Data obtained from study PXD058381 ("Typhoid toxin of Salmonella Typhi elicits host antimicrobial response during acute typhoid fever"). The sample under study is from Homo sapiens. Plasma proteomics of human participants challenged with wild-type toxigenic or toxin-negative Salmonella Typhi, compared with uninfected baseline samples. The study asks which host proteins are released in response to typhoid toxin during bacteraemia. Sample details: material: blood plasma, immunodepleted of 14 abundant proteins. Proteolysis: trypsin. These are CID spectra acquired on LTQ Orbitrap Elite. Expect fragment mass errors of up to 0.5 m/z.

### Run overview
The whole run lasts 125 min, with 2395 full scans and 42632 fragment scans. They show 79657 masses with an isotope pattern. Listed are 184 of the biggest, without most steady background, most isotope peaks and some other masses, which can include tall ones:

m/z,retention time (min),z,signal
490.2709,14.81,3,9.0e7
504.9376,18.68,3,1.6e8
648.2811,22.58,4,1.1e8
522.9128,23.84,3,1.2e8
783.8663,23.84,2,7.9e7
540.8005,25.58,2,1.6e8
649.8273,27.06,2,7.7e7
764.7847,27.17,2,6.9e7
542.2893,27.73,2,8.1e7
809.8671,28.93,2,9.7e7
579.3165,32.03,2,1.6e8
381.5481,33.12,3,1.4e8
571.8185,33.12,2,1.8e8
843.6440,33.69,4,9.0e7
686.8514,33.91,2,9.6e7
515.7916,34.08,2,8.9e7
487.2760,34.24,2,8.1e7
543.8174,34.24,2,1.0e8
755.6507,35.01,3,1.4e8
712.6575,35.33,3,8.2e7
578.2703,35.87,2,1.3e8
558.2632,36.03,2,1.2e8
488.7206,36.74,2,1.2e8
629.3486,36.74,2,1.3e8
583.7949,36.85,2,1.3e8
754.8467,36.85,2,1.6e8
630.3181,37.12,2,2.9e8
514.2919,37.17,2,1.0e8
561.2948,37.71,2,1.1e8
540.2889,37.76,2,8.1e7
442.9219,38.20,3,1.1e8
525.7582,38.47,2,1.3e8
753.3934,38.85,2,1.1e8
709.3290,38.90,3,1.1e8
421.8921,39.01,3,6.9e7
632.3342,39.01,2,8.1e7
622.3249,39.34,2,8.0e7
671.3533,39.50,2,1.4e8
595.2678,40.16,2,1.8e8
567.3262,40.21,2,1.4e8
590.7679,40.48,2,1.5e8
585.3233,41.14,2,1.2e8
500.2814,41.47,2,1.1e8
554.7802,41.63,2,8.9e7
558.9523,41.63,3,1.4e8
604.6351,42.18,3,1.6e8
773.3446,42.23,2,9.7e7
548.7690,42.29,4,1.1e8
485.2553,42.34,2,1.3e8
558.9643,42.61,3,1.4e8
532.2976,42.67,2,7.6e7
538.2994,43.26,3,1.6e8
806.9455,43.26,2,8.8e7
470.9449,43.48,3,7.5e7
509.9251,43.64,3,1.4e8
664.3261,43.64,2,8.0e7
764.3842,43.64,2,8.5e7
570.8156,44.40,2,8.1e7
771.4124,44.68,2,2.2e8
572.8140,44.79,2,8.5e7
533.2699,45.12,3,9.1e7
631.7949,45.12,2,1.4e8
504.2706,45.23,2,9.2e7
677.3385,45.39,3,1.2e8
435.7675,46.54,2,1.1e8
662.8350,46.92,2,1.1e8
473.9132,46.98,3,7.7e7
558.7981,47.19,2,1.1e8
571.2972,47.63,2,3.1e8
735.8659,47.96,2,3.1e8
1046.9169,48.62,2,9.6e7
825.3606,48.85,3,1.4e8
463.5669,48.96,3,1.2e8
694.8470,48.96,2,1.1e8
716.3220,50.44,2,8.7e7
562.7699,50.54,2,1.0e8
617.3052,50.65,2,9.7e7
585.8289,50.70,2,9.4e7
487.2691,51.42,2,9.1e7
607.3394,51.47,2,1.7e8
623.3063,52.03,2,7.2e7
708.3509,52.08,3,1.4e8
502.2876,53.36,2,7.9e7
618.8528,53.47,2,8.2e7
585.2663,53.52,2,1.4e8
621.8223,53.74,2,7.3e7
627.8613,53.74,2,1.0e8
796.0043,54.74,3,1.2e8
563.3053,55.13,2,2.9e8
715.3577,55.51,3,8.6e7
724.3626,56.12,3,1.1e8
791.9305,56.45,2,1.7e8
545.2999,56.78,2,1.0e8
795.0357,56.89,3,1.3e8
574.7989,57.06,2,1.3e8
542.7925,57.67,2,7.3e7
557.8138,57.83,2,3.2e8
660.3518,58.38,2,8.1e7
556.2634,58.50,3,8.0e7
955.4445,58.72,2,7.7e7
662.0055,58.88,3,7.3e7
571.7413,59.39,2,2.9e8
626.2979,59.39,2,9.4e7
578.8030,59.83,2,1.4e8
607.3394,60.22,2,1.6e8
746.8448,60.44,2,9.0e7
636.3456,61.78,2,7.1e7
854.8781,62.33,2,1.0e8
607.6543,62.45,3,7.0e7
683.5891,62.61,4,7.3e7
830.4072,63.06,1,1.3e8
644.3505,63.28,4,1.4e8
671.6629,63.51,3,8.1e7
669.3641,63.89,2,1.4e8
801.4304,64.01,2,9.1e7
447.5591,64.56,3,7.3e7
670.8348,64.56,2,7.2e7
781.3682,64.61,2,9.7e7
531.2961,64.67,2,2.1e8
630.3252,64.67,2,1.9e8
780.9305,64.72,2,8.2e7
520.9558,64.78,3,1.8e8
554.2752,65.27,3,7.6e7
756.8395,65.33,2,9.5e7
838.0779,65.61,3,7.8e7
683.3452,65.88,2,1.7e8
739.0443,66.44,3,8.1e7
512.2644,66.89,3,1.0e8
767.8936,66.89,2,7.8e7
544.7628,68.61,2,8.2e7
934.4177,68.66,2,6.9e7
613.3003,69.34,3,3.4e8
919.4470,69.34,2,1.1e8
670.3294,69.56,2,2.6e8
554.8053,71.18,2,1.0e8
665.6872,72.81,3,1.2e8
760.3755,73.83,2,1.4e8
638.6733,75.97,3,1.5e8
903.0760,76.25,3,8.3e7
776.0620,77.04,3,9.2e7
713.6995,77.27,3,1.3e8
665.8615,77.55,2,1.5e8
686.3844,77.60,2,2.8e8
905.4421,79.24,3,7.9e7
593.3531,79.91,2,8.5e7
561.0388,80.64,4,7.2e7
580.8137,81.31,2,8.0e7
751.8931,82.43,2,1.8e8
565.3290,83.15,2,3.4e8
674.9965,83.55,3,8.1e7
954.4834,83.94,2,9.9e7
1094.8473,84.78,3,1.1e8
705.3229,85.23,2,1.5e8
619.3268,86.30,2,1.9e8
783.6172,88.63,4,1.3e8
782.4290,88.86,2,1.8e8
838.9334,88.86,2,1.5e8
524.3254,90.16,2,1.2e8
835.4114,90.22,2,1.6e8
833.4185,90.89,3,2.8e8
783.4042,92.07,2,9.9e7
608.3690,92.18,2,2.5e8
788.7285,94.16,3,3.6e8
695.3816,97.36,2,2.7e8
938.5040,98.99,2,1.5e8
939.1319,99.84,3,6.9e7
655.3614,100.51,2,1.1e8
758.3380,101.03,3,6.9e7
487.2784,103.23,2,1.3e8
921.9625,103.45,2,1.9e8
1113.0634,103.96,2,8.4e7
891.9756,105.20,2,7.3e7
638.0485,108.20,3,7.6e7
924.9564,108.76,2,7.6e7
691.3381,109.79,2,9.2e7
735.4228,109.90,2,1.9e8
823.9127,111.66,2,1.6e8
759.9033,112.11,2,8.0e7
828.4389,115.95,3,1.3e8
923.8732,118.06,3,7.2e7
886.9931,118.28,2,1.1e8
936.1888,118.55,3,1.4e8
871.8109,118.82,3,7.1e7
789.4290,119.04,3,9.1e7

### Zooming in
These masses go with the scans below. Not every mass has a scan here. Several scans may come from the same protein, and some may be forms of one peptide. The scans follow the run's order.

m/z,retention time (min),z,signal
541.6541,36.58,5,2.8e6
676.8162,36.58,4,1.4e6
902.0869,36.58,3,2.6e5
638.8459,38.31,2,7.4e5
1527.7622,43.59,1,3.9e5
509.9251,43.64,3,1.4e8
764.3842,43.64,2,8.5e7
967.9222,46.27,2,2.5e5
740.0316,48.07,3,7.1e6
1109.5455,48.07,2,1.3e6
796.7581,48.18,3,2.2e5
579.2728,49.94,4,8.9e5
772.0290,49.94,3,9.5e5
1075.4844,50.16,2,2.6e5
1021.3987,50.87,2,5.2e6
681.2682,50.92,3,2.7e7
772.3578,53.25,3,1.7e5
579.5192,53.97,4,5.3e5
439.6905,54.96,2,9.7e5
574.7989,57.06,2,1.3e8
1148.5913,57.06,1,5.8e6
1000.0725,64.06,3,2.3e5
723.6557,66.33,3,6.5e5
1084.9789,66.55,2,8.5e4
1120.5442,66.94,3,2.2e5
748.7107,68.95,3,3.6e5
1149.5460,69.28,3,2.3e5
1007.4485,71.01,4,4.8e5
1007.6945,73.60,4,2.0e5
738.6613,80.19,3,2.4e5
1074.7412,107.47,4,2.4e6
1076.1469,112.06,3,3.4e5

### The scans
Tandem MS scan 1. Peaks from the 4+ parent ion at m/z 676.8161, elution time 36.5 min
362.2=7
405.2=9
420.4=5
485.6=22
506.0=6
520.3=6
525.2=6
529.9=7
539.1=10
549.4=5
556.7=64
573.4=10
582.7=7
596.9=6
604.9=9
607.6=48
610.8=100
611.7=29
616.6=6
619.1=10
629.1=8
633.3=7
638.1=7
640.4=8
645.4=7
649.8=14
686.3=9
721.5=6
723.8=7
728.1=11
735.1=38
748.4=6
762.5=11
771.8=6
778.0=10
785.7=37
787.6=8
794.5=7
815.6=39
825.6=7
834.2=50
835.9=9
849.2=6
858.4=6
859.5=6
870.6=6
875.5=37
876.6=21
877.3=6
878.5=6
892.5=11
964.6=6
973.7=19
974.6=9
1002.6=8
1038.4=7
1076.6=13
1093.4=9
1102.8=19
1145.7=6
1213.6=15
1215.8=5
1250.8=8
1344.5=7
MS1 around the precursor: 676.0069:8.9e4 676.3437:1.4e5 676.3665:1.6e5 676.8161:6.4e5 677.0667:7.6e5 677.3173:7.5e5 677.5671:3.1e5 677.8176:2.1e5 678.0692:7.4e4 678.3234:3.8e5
Assignments: 420.4 -> y3 +NMR; 549.4 -> y4 +E; 686.3 -> y5 +H; 1076.6 -> y9; 539.1 -> y9^2; 1213.6 -> y10 +H; 607.6 -> y10^2; 728.1 -> y12^2 +IK; 785.7 -> y13^2 +D; 834.2 -> y14^2 +P; 556.7 -> y14^3; 610.8 -> y15^3 +Y; 735.1 -> y18^3 +PC(cam)D; 875.5 -> b7; 1038.4 -> b8 +Y; 1250.8 -> b10 +PD; 762.5 -> b19^3; 1002.6 -> y8-NH3; 858.4 -> b7-NH3; 876.6 -> b7 isotope
Best hit: C(cam)TLKPC(cam)DYPDIKHGGLYHENMR (99%)

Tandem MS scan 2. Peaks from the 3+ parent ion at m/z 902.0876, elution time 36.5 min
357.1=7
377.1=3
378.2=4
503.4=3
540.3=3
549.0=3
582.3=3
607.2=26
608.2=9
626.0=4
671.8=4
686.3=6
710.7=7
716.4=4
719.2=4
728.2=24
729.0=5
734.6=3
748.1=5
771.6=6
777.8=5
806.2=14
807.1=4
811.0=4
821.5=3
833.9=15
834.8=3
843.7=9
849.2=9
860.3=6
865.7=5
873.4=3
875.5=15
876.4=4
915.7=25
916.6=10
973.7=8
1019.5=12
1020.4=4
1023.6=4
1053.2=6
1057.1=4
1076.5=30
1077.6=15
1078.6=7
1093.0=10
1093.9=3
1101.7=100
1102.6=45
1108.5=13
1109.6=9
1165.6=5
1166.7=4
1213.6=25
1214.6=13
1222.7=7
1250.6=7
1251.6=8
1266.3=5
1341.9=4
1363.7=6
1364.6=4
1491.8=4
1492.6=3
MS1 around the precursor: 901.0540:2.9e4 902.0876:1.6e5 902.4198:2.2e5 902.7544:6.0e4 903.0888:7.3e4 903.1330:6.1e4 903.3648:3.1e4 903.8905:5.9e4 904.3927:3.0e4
Same neutral mass as scan 1, at another charge and at about the same time. Shared peaks include scan 1's b7, b10, y5, y9, y10, y10^2, y12^2 and y14^2.
Assignments: 686.3 -> y5; 849.2 -> y6 +Y; 1019.5 -> y8 +GL; 1076.5 -> y9 +G; 1213.6 -> y10 +H; 607.2 -> y10^2; 728.2 -> y12^2 +IK; 833.9 -> y14^2 +PD; 915.7 -> y15^2 +Y; 1053.2 -> y17^2 +C(cam)D; 1101.7 -> y18^2 +P; 1165.6 -> y19^2 +K; 503.4 -> b4; 875.5 -> b7 +PC(cam)D; 1250.6 -> b10 +YPD; 626.0 -> b10^2; 1363.7 -> b11 +I; 1491.8 -> b12 +K; 843.7 -> b14^2 +HG; 357.1 -> b3-H2O; 806.2 -> b13-H2O^2; 876.4 -> b7 isotope; 1077.6 -> y9 isotope; 1214.6 -> y10 isotope; 1364.6 -> b11 isotope; 1492.6 -> b12 isotope
Best hit: C(cam)TLKPC(cam)DYPDIKHGGLYHENMR (99%)

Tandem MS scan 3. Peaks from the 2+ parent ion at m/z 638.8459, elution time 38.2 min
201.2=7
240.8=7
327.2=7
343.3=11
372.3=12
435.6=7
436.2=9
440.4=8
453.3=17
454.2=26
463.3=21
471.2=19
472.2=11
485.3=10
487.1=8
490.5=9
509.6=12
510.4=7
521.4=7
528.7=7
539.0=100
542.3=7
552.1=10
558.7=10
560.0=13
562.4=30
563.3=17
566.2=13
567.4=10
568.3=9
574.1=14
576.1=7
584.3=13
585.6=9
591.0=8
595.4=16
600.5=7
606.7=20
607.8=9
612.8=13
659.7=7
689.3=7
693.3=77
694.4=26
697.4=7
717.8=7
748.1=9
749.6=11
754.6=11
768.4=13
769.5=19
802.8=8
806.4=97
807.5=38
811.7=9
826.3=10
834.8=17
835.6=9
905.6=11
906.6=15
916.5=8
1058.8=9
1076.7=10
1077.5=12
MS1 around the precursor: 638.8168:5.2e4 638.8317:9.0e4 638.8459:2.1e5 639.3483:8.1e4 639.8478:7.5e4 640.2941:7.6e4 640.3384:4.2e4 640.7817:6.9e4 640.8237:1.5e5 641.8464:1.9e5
Assignments: 463.3 -> y3 +C(cam)RK; 562.4 -> y4 +V; 693.3 -> y5 +M; 806.4 -> y6 +I; 905.6 -> y7 +V; 1076.7 -> y9 +GN; 539.0 -> y9^2; 595.4 -> y10^2 +L; 201.2 -> b2 +SL; 372.3 -> b4 +GN; 471.2 -> b5 +V; 584.3 -> b6 +I; 454.2 -> b5-NH3; 697.4 -> b7-H2O; 453.3 -> b5-H2O or y7^2; 694.4 -> y5 isotope; 807.5 -> y6 isotope
Best hit: SLGNVIMVC(cam)RK (99%)

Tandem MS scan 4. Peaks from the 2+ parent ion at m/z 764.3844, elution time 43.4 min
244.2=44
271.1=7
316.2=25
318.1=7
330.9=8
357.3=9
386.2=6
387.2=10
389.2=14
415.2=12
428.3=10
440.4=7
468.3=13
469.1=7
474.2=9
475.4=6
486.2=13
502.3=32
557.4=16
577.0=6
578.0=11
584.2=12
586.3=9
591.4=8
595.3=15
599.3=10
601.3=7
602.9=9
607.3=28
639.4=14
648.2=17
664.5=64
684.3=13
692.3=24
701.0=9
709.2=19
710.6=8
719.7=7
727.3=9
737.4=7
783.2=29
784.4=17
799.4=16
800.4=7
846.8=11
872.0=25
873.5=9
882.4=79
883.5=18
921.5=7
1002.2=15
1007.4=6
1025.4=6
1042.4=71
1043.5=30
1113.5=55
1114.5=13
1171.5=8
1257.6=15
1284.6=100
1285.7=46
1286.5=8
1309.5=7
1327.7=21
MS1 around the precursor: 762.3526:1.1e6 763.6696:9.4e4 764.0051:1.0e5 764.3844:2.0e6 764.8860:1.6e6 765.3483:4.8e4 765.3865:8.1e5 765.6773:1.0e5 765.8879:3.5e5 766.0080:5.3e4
Assignments: 244.2 -> y2 +PK; 357.3 -> y3 +L; 428.3 -> y4 +A; 591.4 -> y5 +Y; 648.2 -> y6 +G; 882.4 -> y8 +HP; 1042.4 -> y9 +C(cam); 1113.5 -> y10 +A; 557.4 -> y10^2; 607.3 -> y11^2 +V; 1327.7 -> y12 +D; 664.5 -> y12^2; 316.2 -> b3 +SID; 415.2 -> b4 +V; 486.2 -> b5 +A; 783.2 -> b7 +C(cam)H; 1171.5 -> b11; 586.3 -> b11^2; 1284.6 -> b12 +L; 1025.4 -> y9-NH3; 1309.5 -> y12-H2O; 468.3 -> b5-H2O; 387.2 -> a4; 784.4 -> b7 isotope; 883.5 -> y8 isotope; 1043.5 -> y9 isotope; 1114.5 -> y10 isotope; 1285.7 -> b12 isotope
Best hit: SIDVAC(cam)HPGYALPK (99%)

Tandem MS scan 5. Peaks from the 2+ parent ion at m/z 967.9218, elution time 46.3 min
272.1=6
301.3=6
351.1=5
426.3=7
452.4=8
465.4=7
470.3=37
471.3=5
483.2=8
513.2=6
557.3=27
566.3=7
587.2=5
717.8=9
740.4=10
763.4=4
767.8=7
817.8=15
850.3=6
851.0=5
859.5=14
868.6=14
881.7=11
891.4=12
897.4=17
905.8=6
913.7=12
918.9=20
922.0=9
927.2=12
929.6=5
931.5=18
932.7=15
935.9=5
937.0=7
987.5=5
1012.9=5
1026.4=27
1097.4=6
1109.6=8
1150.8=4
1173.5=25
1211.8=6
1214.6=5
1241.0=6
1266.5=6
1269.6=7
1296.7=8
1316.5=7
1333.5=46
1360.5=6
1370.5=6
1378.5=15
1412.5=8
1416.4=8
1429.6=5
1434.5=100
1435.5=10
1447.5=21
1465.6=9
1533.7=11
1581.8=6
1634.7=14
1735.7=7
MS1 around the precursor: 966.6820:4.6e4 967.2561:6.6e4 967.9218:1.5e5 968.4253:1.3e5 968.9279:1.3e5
Assignments: 272.1 -> y2 +PR; 470.3 -> y4 +PT; 557.3 -> y5 +S; 897.4 -> y8 +N(-nh3)GW; 1026.4 -> y9 +E; 1173.5 -> y10 +M(ox); 587.2 -> y10^2; 1333.5 -> y11 +C(cam); 1434.5 -> y12 +T; 717.8 -> y12^2; 1533.7 -> y13 +V; 1634.7 -> y14 +T; 817.8 -> y14^2; 1735.7 -> y15 +T; 868.6 -> y15^2; 301.3 -> b3 +AQT; 1378.5 -> b12; 1465.6 -> b13 +S; 1316.5 -> y11-NH3; 859.5 -> y15-H2O^2; 483.2 -> b5-H2O; 891.4 -> b8-H2O; 1360.5 -> b12-H2O; 1447.5 -> b13-H2O; 471.3 -> y4 isotope; 1435.5 -> y12 isotope
Best hit: AQTTVTC(cam)M(ox)EN(-nh3)GWSPTPR (70%)

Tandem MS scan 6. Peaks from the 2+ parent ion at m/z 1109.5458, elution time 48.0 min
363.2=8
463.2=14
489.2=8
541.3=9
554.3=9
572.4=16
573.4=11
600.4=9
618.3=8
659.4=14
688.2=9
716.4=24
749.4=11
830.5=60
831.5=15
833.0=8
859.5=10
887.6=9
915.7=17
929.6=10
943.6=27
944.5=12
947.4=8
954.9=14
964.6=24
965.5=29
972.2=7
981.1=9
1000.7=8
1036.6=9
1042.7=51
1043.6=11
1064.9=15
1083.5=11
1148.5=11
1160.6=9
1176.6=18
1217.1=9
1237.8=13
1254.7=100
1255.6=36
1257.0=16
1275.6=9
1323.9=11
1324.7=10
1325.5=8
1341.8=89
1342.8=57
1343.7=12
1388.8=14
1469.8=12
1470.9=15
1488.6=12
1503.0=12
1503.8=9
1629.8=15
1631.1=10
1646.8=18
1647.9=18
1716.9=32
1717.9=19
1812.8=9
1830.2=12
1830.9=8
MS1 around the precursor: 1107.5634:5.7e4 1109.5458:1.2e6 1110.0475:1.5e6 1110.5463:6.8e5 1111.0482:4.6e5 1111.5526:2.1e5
Assignments: 572.4 -> y5; 659.4 -> y6 +S; 716.4 -> y7 +G; 830.5 -> y8 +N; 943.6 -> y9 +I; 1042.7 -> y10 +V; 1254.7 -> y12 +PD; 1341.8 -> y13 +S; 1469.8 -> y14 +K; 1629.8 -> y15 +C(cam); 1716.9 -> y16 +S; 915.7 -> y17^2 +I; 749.4 -> b6; 964.6 -> b8 +KS; 1176.6 -> b10 +PD; 1275.6 -> b11 +V; 1388.8 -> b12 +I; 1646.8 -> b15 +NGS; 1036.6 -> b19^2; 554.3 -> y5-H2O; 947.4 -> b8-NH3; 831.5 -> y8 isotope; 944.5 -> y9 isotope; 1043.6 -> y10 isotope; 1255.6 -> y12 isotope; 1342.8 -> y13 isotope; 1647.9 -> b15 isotope; 1717.9 -> y16 isotope
Best hit: C(cam)VEISC(cam)KSPDVINGSPISQK (99%)

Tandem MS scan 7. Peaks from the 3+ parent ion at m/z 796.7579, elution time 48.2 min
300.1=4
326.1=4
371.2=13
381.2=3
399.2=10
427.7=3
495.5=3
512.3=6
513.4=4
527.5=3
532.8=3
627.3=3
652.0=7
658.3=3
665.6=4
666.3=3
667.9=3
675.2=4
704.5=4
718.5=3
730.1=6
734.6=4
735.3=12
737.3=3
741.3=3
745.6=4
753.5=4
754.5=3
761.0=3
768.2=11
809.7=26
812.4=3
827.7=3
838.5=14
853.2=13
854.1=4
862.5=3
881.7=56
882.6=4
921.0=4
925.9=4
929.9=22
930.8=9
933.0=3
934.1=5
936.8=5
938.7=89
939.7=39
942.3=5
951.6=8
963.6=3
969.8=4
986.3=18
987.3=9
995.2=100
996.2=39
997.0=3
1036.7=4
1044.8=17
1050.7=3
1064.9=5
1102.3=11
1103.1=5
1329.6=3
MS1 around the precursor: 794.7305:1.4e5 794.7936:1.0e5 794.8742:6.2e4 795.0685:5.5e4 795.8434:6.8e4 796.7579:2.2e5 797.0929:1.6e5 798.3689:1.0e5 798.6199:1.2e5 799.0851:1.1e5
Assignments: 838.5 -> y6; 951.6 -> y7 +I; 704.5 -> y11^2; 761.0 -> y12^2 +I; 809.7 -> y13^2 +P; 853.2 -> y14^2 +S; 881.7 -> y15^2 +G; 938.7 -> y16^2 +N; 995.2 -> y17^2 +I; 1044.8 -> y18^2 +V; 1102.3 -> y19^2 +D; 735.3 -> y19^3; 300.1 -> b3 +SPD; 399.2 -> b4 +V; 512.3 -> b5 +I; 381.2 -> b4-H2O; 753.5 -> b8-NH3; 371.2 -> a4; 929.9 -> y16-H2O^2 or y16-NH3^2
Best hit: SPDVINGSPISQKIIYKENER selected as M+1 (95%)

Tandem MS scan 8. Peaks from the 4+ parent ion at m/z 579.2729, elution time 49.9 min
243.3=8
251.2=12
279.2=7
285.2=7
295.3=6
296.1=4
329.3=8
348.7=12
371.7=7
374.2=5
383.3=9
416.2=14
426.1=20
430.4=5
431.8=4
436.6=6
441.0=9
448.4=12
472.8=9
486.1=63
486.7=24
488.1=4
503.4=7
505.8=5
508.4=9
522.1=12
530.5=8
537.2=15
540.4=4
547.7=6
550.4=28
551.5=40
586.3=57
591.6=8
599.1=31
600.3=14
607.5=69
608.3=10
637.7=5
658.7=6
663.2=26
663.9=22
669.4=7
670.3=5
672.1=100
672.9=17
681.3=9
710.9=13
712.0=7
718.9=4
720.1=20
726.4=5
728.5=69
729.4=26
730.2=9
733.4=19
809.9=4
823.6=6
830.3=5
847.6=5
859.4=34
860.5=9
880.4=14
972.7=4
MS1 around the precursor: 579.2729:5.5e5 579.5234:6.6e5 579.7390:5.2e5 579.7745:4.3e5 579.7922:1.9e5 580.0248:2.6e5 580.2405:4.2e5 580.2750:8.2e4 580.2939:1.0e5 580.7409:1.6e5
Assignments: 383.3 -> y6^2; 522.1 -> y8^2 +YN; 550.4 -> y9^2 +G; 607.5 -> y10^2 +N; 672.1 -> y11^2 +E; 448.4 -> y11^3; 728.5 -> y12^2 +L; 486.1 -> y12^3; 809.9 -> y13^2 +Y; 599.1 -> b4; 348.7 -> b5^2 +P; 859.4 -> b6 +Y; 430.4 -> b6^2; 486.7 -> b7^2 +L; 551.5 -> b8^2 +E; 285.2 -> y2-H2O; 600.3 -> b4 isotope; 860.5 -> b6 isotope
Best hit: KC(cam)YFPYLENGYNQNYGRK (99%)

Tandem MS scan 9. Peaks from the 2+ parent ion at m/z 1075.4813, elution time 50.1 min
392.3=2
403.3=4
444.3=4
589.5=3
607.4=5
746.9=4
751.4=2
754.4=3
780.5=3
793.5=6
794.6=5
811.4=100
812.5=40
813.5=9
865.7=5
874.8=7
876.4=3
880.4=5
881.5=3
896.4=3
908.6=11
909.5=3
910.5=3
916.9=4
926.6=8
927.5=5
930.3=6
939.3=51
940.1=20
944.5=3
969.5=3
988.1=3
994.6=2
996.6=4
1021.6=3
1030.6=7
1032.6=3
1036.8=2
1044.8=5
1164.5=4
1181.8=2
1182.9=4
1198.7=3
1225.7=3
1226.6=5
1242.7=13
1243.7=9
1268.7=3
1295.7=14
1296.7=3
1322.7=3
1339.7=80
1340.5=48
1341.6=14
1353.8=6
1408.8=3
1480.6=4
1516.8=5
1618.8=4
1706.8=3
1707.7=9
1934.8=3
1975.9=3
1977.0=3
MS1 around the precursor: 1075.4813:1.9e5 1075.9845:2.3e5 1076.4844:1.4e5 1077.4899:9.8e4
Assignments: 444.3 -> y4; 607.4 -> y5 +Y; 754.4 -> y6 +F; 811.4 -> y7 +G; 926.6 -> y8 +N(deam); 1242.7 -> y10 +C(cam)R; 939.3 -> y15^2; 996.6 -> y16^2 +D; 403.3 -> b4; 780.5 -> b7 +ITY; 1339.7 -> b11; 1706.8 -> b14 +GFY; 1975.9 -> b17 +PAT; 793.5 -> y7-H2O; 1225.7 -> y10-NH3; 1353.8 -> y11-NH3; 1516.8 -> y12-NH3; 1322.7 -> b11-NH3; 880.4 -> a8; 908.6 -> b8 or y8-H2O; 812.5 -> y7 isotope; 927.5 -> y8 isotope; 1243.7 -> y10 isotope; 1340.5 -> b11 isotope; 1977.0 -> b17 isotope
Best hit: TGDEITYQC(cam)RN(deam)GFYPATR (99%)

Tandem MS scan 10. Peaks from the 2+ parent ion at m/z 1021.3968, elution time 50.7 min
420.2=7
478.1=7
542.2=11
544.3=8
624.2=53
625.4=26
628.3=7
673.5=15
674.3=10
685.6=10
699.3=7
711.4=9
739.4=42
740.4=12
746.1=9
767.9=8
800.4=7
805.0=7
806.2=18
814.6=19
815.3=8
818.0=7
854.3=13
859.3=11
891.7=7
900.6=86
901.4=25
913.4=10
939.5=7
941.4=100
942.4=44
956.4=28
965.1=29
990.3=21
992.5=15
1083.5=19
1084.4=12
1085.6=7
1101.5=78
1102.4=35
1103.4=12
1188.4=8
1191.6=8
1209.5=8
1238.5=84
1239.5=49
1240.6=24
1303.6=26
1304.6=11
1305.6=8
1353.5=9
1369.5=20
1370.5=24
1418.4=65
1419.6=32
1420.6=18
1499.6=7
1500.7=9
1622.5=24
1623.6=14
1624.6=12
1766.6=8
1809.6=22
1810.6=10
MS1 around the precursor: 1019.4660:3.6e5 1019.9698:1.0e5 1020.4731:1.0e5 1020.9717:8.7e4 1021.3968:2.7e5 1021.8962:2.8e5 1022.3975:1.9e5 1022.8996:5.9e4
Assignments: 420.2 -> y3 +WSK; 624.2 -> y5 +GF; 739.4 -> y6 +D; 854.3 -> y7 +D; 941.4 -> y8 +S; 1101.5 -> y9 +C(cam); 1238.5 -> y10 +H; 1369.5 -> y11 +M; 685.6 -> y11^2; 814.6 -> y13^2 +EE; 900.6 -> y15^2 +GD; 965.1 -> y16^2 +E; 544.3 -> b5; 673.5 -> b6 +E; 1188.4 -> b10; 1303.6 -> b11 +D; 1418.4 -> b12 +D; 1622.5 -> b14 +GF; 939.5 -> b16-H2O^2; 913.4 -> a8; 542.2 -> y9-H2O^2 or b9-H2O^2; 1083.5 -> b9-H2O or y9-H2O; 625.4 -> y5 isotope; 740.4 -> y6 isotope; 942.4 -> y8 isotope; 1102.4 -> y9 isotope; 1239.5 -> y10 isotope; 1304.6 -> b11 isotope; 1419.6 -> b12 isotope; 1623.6 -> b14 isotope
Best hit: IEGDEEMHC(cam)SDDGFWSK (99%)

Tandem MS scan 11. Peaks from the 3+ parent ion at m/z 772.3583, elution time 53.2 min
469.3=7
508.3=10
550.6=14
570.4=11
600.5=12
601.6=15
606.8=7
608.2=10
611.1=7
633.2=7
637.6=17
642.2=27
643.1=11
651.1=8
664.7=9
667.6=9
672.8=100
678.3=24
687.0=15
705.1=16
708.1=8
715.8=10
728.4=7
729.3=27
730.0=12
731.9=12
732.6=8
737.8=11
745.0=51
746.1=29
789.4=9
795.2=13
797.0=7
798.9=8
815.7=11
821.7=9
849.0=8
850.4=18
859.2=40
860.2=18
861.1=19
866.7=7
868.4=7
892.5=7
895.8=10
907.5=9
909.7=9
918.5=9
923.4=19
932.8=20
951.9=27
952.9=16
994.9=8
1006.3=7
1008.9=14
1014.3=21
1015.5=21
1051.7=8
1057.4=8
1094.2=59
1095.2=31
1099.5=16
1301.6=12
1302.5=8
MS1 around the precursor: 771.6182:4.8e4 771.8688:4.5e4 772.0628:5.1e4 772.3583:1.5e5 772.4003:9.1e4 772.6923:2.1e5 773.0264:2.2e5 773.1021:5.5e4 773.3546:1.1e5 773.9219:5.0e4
Assignments: none made
Best hit: unassigned

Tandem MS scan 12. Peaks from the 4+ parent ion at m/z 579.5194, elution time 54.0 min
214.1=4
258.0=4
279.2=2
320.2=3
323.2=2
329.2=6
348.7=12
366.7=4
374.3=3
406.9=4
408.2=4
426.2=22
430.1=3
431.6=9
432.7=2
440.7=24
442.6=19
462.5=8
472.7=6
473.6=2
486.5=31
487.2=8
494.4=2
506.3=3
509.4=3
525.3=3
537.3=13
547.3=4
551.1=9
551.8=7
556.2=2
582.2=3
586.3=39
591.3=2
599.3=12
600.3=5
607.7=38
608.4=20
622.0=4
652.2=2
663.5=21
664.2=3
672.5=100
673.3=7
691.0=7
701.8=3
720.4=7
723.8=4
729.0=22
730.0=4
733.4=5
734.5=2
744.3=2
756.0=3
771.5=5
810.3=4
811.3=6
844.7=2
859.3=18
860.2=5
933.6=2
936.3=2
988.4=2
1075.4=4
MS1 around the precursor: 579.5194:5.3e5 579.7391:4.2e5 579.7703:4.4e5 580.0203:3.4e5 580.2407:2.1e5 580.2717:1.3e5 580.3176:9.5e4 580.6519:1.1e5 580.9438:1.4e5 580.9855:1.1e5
Assignments: 440.7 -> y7^2; 607.7 -> y10^2 +NGY; 672.5 -> y11^2 +E; 729.0 -> y12^2 +L; 486.5 -> y12^3; 810.3 -> y13^2 +Y; 599.3 -> b4; 348.7 -> b5^2 +P; 859.3 -> b6 +Y; 663.5 -> y11-H2O^2; 582.2 -> b4-NH3; 551.1 -> y9^2 or b8^2; 600.3 -> b4 isotope; 860.2 -> b6 isotope
Best hit: KC(cam)YFPYLENGYNQN(deam)YGRK (30%) or KC(cam)YFPYLEN(deam)GYNQNYGRK (30%) or KC(cam)YFPYLENGYN(deam)QNYGRK (20%) or KC(cam)YFPYLENGYNQ(deam)NYGRK (10%)

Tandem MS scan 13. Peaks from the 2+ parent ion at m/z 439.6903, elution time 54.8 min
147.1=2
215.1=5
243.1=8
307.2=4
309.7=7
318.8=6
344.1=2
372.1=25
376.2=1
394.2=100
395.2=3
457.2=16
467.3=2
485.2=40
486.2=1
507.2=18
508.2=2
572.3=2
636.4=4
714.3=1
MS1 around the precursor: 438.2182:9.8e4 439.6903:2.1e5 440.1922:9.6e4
Assignments: 147.1 -> y1 +K; 307.2 -> y2 +C(cam); 394.2 -> y3 +S; 507.2 -> y4 +I; 636.4 -> y5 +E; 318.8 -> y5^2; 243.1 -> b2 +C(pyrocam)V; 372.1 -> b3 +E; 485.2 -> b4 +I; 572.3 -> b5 +S; 309.7 -> y5-H2O^2; 467.3 -> b4-H2O; 714.3 -> b6-H2O; 215.1 -> a2; 344.1 -> a3; 457.2 -> a4; 395.2 -> y3 isotope; 486.2 -> b4 isotope; 508.2 -> y4 isotope
Best hit: C(pyrocam)VEISC(cam)K (75%)

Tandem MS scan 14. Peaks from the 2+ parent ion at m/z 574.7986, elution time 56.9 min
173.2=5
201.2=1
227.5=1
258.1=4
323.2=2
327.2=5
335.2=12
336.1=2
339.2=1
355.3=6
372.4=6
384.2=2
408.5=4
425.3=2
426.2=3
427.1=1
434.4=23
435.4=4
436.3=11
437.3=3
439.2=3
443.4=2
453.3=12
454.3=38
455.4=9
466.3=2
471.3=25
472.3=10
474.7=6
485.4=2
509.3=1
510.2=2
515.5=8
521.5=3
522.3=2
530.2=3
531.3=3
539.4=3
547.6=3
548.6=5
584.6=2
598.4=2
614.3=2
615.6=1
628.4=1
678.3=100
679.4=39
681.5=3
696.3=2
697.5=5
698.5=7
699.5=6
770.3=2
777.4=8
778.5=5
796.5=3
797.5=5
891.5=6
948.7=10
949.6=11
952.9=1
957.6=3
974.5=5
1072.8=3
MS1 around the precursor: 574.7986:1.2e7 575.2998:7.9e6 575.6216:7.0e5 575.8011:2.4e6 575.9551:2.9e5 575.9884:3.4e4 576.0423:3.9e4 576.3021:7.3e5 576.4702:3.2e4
Relative to scan 3, this peptide measures about 128.09 Da lighter. Recurring here: that scan's b4, b5 and b6. Shifted by that mass: scan 3's y3 to 335.2 (y2 here), y4 to 434.4 (y3 here), y6 to 678.3 (y5 here), y7 to 777.4 (y6 here), y9 to 948.7 (y8 here).
Assignments: 335.2 -> y2 +C(cam)R; 434.4 -> y3 +V; 678.3 -> y5 +IM; 777.4 -> y6 +V; 891.5 -> y7 +N; 948.7 -> y8 +G; 531.3 -> y9^2 +L; 258.1 -> b3 +SLG; 372.4 -> b4 +N; 471.3 -> b5 +V; 584.6 -> b6 +I; 974.5 -> b9 +MVC(cam); 355.3 -> b4-NH3; 453.3 -> b5-H2O; 454.3 -> b5-NH3; 697.5 -> b7-H2O; 698.5 -> b7-NH3; 796.5 -> b8-H2O; 797.5 -> b8-NH3; 957.6 -> b9-NH3; 173.2 -> a2; 443.4 -> a5; 435.4 -> y3 isotope; 455.4 -> b5-NH3 isotope; 472.3 -> b5 isotope; 679.4 -> y5 isotope; 778.5 -> y6 isotope
Best hit: SLGNVIMVC(cam)R (99%)

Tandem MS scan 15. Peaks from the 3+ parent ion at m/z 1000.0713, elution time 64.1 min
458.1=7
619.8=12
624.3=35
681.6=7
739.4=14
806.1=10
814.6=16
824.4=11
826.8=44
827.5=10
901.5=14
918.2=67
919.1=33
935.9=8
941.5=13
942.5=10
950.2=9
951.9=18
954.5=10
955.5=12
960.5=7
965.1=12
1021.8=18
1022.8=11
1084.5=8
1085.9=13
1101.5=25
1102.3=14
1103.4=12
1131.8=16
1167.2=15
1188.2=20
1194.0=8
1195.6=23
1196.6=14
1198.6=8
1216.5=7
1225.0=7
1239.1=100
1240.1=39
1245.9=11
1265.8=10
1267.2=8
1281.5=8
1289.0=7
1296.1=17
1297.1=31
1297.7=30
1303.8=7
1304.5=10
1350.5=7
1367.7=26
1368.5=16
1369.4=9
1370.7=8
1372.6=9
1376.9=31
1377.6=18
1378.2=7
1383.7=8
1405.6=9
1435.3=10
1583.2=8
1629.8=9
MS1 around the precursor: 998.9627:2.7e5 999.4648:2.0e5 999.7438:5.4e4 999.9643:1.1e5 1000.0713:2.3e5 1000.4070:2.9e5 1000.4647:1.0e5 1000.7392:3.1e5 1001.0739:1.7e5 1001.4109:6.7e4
Assignments: 624.3 -> y5; 739.4 -> y6 +D; 941.5 -> y8 +SD; 1101.5 -> y9 +C(cam); 814.6 -> y13^2; 965.1 -> y16^2 +EGD; 1021.8 -> y17^2 +I; 681.6 -> y17^3; 1085.9 -> y18^2 +K; 1167.2 -> y19^2 +Y; 1195.6 -> y20^2 +G; 1239.1 -> y21^2 +S; 1376.9 -> y23^2 +C(cam)N(deam); 918.2 -> y23^3; 1629.8 -> b14; 1188.2 -> b20^2; 1216.5 -> b21^2 +G; 1084.5 -> y9-NH3; 1367.7 -> y23-H2O^2; 619.8 -> y10^2 or b11-H2O^2; 942.5 -> y8 isotope
Best hit: FVC(cam)N(deam)SGYKIEGDEEMHC(cam)SDDGFWSK (35%)

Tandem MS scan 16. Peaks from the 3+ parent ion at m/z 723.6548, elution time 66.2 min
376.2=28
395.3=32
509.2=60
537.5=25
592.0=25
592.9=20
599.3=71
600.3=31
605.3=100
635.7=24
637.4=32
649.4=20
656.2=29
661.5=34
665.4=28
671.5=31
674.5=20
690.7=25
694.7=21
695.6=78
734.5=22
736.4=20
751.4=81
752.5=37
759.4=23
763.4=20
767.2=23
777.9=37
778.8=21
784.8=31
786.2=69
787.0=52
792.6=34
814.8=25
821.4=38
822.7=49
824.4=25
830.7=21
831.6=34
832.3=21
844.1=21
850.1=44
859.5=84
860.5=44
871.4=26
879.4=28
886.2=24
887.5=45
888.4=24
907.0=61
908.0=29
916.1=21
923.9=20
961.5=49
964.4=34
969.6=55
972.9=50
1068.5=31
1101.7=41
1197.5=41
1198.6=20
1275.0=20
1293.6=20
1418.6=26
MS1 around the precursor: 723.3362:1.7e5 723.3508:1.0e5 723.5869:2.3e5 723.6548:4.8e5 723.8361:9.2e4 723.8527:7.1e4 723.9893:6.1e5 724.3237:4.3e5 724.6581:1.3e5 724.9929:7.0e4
Assignments: 395.3 -> y3 +YGR; 509.2 -> y4 +N; 637.4 -> y5 +Q; 751.4 -> y6 +N; 376.2 -> y6^2; 1068.5 -> y9 +N(-nh3)GY; 1197.5 -> y10 +E; 656.2 -> y11^2 +L; 786.2 -> y13^2 +PY; 1101.7 -> b8; 1418.6 -> b11 +N(-nh3)GY; 767.2 -> b12^2 +N; 830.7 -> b13^2 +Q; 969.6 -> b15^2 +NY; 1293.6 -> y11-NH3; 599.3 -> b4 or y10^2; 859.5 -> b6 or y14^2; 752.5 -> y6 isotope
Best hit: KC(cam)YFPYLEN(-nh3)GYNQNYGR (70%)

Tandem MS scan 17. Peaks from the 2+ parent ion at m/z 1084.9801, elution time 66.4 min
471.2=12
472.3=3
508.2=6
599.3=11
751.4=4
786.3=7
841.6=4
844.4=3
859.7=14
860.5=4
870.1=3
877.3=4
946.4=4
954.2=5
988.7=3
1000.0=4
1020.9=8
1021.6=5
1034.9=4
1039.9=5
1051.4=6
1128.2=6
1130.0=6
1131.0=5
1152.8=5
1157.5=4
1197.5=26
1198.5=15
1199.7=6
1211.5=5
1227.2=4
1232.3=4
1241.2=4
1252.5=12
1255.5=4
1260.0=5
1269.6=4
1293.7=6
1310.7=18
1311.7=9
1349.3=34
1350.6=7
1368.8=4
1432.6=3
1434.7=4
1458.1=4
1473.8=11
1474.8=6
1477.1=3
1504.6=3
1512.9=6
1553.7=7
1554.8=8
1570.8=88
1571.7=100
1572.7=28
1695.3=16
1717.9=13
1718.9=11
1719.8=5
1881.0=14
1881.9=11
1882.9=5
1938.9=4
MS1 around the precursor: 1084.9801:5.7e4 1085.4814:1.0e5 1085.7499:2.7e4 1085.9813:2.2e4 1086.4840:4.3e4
Assignments: 751.4 -> y6; 1197.5 -> y10; 1310.7 -> y11 +L; 1473.8 -> y12 +Y; 1570.8 -> y13 +P; 1717.9 -> y14 +F; 1881.0 -> y15 +Y; 1020.9 -> y16^2 +C(cam); 599.3 -> b4; 1255.5 -> b10; 1051.4 -> y9-NH3; 1293.7 -> y11-NH3; 1553.7 -> y13-NH3; 841.6 -> b6-H2O; 859.7 -> y14^2 or b6; 1311.7 -> y11 isotope; 1474.8 -> y12 isotope; 1571.7 -> y13 isotope; 1718.9 -> y14 isotope; 1881.9 -> y15 isotope
Best hit: KC(cam)YFPYLEN(-nh3)GYNQNYGR (60%)

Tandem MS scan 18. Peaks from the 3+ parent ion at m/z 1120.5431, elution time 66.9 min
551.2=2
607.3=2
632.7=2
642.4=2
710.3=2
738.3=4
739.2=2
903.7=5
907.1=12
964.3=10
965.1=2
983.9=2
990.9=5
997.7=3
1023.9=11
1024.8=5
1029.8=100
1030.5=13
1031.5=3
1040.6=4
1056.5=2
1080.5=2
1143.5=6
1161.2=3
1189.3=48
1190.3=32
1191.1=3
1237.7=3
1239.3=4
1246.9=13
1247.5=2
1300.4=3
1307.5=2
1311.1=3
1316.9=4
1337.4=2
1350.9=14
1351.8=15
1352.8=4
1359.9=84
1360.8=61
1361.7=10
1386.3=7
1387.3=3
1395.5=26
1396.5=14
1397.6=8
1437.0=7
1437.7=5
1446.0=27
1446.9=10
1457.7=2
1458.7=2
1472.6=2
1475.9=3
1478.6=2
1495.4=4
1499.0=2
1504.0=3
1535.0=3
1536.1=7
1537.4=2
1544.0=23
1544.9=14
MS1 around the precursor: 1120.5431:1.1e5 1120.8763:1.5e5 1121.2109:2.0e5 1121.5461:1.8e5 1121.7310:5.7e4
Assignments: 1475.9 -> y12; 990.9 -> y17^2; 1161.2 -> y20^2 +KIV; 1189.3 -> y21^2 +G; 1246.9 -> y22^2 +N; 1311.1 -> y23^2 +E; 1359.9 -> y24^2 +P; 907.1 -> y24^3; 1395.5 -> y25^2 +A; 1446.0 -> y26^2 +T; 1495.4 -> y27^2 +V; 642.4 -> b6; 1458.7 -> y12-NH3; 1350.9 -> y24-H2O^2; 1351.8 -> a13; 964.3 -> y26^3 or b9-H2O; 1029.8 -> y28^3 or b28^3; 1544.0 -> y28^2 or b28^2
Best hit: C(cam)LPVTAPENGKIVSSAMEPDREYHFGQ(deam)AVR (40%) or C(cam)LPVTAPENGKIVSSAMEPDR(cit)EYHFGQAVR (35%) or C(cam)LPVTAPENGKIVSSAMEPDREYHFGQAVR(cit) (5%) or C(cam)LPVTAPEN(deam)GKIVSSAMEPDREYHFGQAVR (5%)

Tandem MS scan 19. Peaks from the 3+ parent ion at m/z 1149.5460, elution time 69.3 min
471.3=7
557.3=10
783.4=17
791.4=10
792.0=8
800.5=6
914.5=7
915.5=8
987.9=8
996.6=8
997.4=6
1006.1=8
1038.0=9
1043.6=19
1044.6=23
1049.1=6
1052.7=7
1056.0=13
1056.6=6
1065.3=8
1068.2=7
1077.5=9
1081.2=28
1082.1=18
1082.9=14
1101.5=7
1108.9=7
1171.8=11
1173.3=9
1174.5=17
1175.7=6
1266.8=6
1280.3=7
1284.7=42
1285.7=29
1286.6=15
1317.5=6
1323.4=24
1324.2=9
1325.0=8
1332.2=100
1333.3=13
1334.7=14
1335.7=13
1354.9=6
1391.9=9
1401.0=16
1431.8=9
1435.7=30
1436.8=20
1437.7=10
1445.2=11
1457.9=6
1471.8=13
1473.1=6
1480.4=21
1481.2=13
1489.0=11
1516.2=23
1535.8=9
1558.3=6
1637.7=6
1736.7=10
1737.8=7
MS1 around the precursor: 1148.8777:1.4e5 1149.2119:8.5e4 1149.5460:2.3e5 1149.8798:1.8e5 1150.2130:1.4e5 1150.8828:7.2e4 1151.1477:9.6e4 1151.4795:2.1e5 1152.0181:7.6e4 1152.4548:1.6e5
Assignments: 557.3 -> y5; 800.5 -> y7 +GW; 915.5 -> y8 +N(deam); 1044.6 -> y9 +E; 1335.7 -> y11 +C(cam)M; 1436.8 -> y12 +T; 1535.8 -> y13 +V; 1332.2 -> y24^2; 1401.0 -> y25^2 +H; 1481.2 -> y26^2 +C(cam); 987.9 -> y26^3; 1516.2 -> y27^2 +A; 783.4 -> b7; 1171.8 -> b11; 1284.7 -> b12 +L; 791.4 -> b15^2 +PKA; 1056.0 -> b20^2; 1445.2 -> b26^2; 1489.0 -> b27^2 +S; 1391.9 -> y25-H2O^2; 1471.8 -> y26-H2O^2; 996.6 -> b19-H2O^2; 1285.7 -> b12 isotope; 1437.7 -> y12 isotope
Best hit: SIDVAC(cam)HPGYALPKAQTTVTC(cam)MEN(deam)GWSPTPR selected as M+1 (65%) or SIDVAC(cam)HPGYALPKAQ(deam)TTVTC(cam)MENGWSPTPR selected as M+1 (20%) or SIDVAC(cam)HPGYALPKAQTTVTC(cam)MENGWSPTPR selected as M+2 (5%)

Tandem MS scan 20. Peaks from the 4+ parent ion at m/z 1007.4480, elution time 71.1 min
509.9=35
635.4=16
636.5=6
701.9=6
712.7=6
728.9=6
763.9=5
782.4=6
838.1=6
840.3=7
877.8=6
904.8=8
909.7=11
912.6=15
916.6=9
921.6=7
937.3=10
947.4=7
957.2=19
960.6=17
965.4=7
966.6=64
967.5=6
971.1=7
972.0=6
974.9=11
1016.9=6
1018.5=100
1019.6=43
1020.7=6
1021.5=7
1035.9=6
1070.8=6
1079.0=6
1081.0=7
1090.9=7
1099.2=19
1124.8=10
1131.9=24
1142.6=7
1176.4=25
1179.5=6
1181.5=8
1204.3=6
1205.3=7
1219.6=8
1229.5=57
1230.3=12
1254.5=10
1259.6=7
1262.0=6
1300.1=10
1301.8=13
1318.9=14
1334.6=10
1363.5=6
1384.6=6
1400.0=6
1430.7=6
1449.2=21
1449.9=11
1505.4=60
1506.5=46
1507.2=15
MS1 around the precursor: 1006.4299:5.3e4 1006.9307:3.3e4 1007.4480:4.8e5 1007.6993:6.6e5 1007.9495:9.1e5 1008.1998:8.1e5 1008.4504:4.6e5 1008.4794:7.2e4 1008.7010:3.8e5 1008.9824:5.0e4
Assignments: 635.4 -> y5; 921.6 -> y8 +NGD; 1018.5 -> y9 +P; 509.9 -> y9^2; 1300.1 -> y22^2; 1099.2 -> y28^3; 1219.6 -> b11; 763.9 -> b14^2 +PLP; 1204.3 -> b21^2; 1318.9 -> b23^2 +DN; 1505.4 -> b26^2 +PYI; 1131.9 -> b30^3 or y10; 636.5 -> y5 isotope; 1019.6 -> y9 isotope
Best hit: GDAVC(cam)TESGWRPLPSC(cam)EEKSC(cam)DNPYIPNGDYSPLR (90%)

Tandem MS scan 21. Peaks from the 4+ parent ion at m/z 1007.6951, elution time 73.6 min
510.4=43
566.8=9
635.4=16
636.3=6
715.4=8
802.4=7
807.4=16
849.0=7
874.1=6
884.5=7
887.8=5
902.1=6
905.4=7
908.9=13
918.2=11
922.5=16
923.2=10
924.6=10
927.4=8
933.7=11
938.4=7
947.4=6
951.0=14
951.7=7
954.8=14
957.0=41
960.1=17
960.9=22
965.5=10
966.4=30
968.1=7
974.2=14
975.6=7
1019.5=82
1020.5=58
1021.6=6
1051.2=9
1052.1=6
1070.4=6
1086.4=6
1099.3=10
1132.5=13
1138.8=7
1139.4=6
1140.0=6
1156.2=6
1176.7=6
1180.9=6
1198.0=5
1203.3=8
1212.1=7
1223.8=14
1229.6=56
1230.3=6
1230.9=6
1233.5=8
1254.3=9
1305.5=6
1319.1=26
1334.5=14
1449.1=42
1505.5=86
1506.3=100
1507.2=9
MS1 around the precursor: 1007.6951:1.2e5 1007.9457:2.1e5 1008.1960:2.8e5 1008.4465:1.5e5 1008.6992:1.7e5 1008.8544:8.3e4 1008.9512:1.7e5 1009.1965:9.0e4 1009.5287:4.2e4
Against scan 20, this peptide measures about 0.99 Da heavier. The peaks in common include that scan's b26^2, y5 and y28^3.
Assignments: 635.4 -> y5; 807.4 -> y7 +GD; 922.5 -> y8 +N(deam); 1019.5 -> y9 +P; 510.4 -> y9^2; 1132.5 -> y10 +I; 566.8 -> y10^2; 1051.2 -> y26^3; 1099.3 -> y28^3 +SG; 1229.6 -> y31^3 +C(cam)TE; 966.4 -> b25^3; 1505.5 -> b26^2 +I; 905.4 -> y8-NH3; 715.4 -> b13^2 or b7-H2O; 636.3 -> y5 isotope; 1020.5 -> y9 isotope
Best hit: GDAVC(cam)TESGWRPLPSC(cam)EEKSC(cam)DNPYIPN(deam)GDYSPLR (85%)

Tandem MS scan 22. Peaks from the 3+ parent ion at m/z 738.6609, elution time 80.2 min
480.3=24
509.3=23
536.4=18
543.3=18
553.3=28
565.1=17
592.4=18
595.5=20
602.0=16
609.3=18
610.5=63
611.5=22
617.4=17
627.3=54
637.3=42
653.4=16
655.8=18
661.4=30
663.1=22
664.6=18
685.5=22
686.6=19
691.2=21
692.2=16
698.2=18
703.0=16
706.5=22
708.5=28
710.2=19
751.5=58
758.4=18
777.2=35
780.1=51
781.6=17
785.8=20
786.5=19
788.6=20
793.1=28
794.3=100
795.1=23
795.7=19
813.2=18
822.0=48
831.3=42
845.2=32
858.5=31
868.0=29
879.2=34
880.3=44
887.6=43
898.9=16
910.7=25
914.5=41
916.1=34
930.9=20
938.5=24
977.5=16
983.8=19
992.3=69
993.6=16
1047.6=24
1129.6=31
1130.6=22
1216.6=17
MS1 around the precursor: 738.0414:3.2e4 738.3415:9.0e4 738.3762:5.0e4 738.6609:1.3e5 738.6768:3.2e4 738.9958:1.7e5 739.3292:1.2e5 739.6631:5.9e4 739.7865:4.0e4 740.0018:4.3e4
Assignments: 509.3 -> y4; 637.3 -> y5 +Q; 751.5 -> y6 +N; 914.5 -> y7 +Y; 543.3 -> y9^2 +NG; 664.6 -> y11^2 +LE; 794.3 -> y13^2 +PY; 868.0 -> y14^2 +F; 480.3 -> b3 +(fo)-KC(cam)Y; 627.3 -> b4 +F; 887.6 -> b6 +PY; 1129.6 -> b8 +LE; 910.7 -> b14^2; 992.3 -> b15^2 +Y; 1130.6 -> b8 isotope
Best hit: (fo)-KC(cam)YFPYLENGYNQNYGR (70%) or K(fo)C(cam)YFPYLENGYNQNYGR (15%)

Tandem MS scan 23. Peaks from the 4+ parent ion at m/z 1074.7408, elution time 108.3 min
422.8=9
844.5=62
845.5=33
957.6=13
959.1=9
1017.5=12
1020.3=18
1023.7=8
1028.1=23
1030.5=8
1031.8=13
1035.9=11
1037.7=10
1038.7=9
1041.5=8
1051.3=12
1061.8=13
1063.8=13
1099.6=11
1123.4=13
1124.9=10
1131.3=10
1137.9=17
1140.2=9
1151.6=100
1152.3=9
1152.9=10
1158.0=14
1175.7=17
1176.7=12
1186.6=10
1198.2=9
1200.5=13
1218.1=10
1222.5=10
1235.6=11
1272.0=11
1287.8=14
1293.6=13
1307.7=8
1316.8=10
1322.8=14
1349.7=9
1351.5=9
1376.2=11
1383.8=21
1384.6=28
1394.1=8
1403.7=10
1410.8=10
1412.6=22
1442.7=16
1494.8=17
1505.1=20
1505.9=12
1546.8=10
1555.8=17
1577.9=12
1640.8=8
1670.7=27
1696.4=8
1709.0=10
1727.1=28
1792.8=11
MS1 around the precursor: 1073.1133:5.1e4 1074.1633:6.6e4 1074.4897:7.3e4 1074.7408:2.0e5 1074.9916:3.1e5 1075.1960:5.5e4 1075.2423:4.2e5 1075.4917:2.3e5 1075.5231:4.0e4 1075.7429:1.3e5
Assignments: 844.5 -> y7; 422.8 -> y7^2; 957.6 -> y8 +I; 1287.8 -> y11 +TND; 1235.6 -> y20^2; 1349.7 -> y22^2 +IN(deam); 1442.7 -> y24^2 +GE; 1037.7 -> y26^3 +LL; 1376.2 -> y34^3; 1137.9 -> b19^2; 1218.1 -> b20^2 +C(cam); 1383.8 -> b23^2 +DTD; 1505.1 -> b25^2 +GW; 1670.7 -> b28^2 +TND; 1727.1 -> b29^2 +I; 1030.5 -> a9; 1186.6 -> y10 or b10; 1412.6 -> b12 or b24^2; 1546.8 -> b26-H2O^2 or y26-H2O^2; 1555.8 -> y26^2 or b26^2; 845.5 -> y7 isotope
Best hit: AVYTC(cam)NEGYQLLGEIN(deam)YREC(cam)DTDGWTNDIPIC(cam)EVVK (75%) or AVYTC(cam)NEGYQLLGEINYREC(cam)DTDGWTNDIPIC(cam)EVVK selected as M+1 (5%)

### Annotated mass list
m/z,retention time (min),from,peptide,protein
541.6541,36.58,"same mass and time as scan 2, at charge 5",C(cam)TLKPC(cam)DYPDIKHGGLYHENMR,CFH
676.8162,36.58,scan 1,C(cam)TLKPC(cam)DYPDIKHGGLYHENMR,CFH
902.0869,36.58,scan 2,C(cam)TLKPC(cam)DYPDIKHGGLYHENMR,CFH
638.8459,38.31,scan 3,SLGNVIMVC(cam)RK,CFH
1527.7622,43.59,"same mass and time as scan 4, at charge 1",SIDVAC(cam)HPGYALPK,CFH
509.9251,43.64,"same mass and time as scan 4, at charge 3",SIDVAC(cam)HPGYALPK,CFH
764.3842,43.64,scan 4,SIDVAC(cam)HPGYALPK,CFH
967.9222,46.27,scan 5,AQTTVTC(cam)M(ox)EN(-nh3)GWSPTPR (uncertain),"CFH, if the peptide is right"
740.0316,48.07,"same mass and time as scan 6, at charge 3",C(cam)VEISC(cam)KSPDVINGSPISQK,CFH
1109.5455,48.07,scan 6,C(cam)VEISC(cam)KSPDVINGSPISQK,CFH
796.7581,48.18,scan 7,SPDVINGSPISQKIIYKENER selected as M+1,CFH
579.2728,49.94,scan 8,KC(cam)YFPYLENGYNQNYGRK,CFH (or a close relative)
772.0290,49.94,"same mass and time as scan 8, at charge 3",KC(cam)YFPYLENGYNQNYGRK,CFH (or a close relative)
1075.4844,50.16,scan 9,TGDEITYQC(cam)RN(deam)GFYPATR,CFH
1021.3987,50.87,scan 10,IEGDEEMHC(cam)SDDGFWSK,CFH
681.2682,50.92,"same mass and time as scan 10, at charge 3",IEGDEEMHC(cam)SDDGFWSK,CFH
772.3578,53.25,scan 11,unassigned,-
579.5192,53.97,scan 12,KC(cam)YFPYLENGYNQN(deam)YGRK (site uncertain),CFH (or a close relative)
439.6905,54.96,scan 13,C(pyrocam)VEISC(cam)K (uncertain),"CFH, if the peptide is right"
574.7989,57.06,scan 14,SLGNVIMVC(cam)R,CFH
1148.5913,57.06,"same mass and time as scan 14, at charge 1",SLGNVIMVC(cam)R,CFH
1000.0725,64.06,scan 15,FVC(cam)N(deam)SGYKIEGDEEMHC(cam)SDDGFWSK (only a guess),"CFH, if the peptide is right"
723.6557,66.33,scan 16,KC(cam)YFPYLEN(-nh3)GYNQNYGR (uncertain),"CFH (or a close relative), if the peptide is right"
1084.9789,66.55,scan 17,KC(cam)YFPYLEN(-nh3)GYNQNYGR (uncertain),"CFH (or a close relative), if the peptide is right"
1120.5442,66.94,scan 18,C(cam)LPVTAPENGKIVSSAMEPDREYHFGQ(deam)AVR (site uncertain),CFH
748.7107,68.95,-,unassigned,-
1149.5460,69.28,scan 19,SIDVAC(cam)HPGYALPKAQTTVTC(cam)MEN(deam)GWSPTPR selected as M+1 (uncertain),CFH
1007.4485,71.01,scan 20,GDAVC(cam)TESGWRPLPSC(cam)EEKSC(cam)DNPYIPNGDYSPLR,CFH
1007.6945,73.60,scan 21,GDAVC(cam)TESGWRPLPSC(cam)EEKSC(cam)DNPYIPN(deam)GDYSPLR,CFH
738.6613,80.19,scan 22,(fo)-KC(cam)YFPYLENGYNQNYGR (site uncertain),CFH (or a close relative)
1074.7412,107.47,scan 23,AVYTC(cam)NEGYQLLGEIN(deam)YREC(cam)DTDGWTNDIPIC(cam)EVVK (uncertain),"CFH, if the peptide is right"
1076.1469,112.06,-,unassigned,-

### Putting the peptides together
- Scans 1, 2, 3, 4, 6, 7, 8, 9, 10, 12, 14, 18, 19, 20, 21 and 22: 13 peptides of Complement factor H (CFH, P08603). These scans cover residues 58-68, 146-175, 184-200, 205-232, 247-281, 286-303, 320-341, 388-405 and 411-441 of its 1231 residues. 2 of the peptides could also come from a close relative. Scans 5, 13, 15, 16, 17 and 23 may belong here too.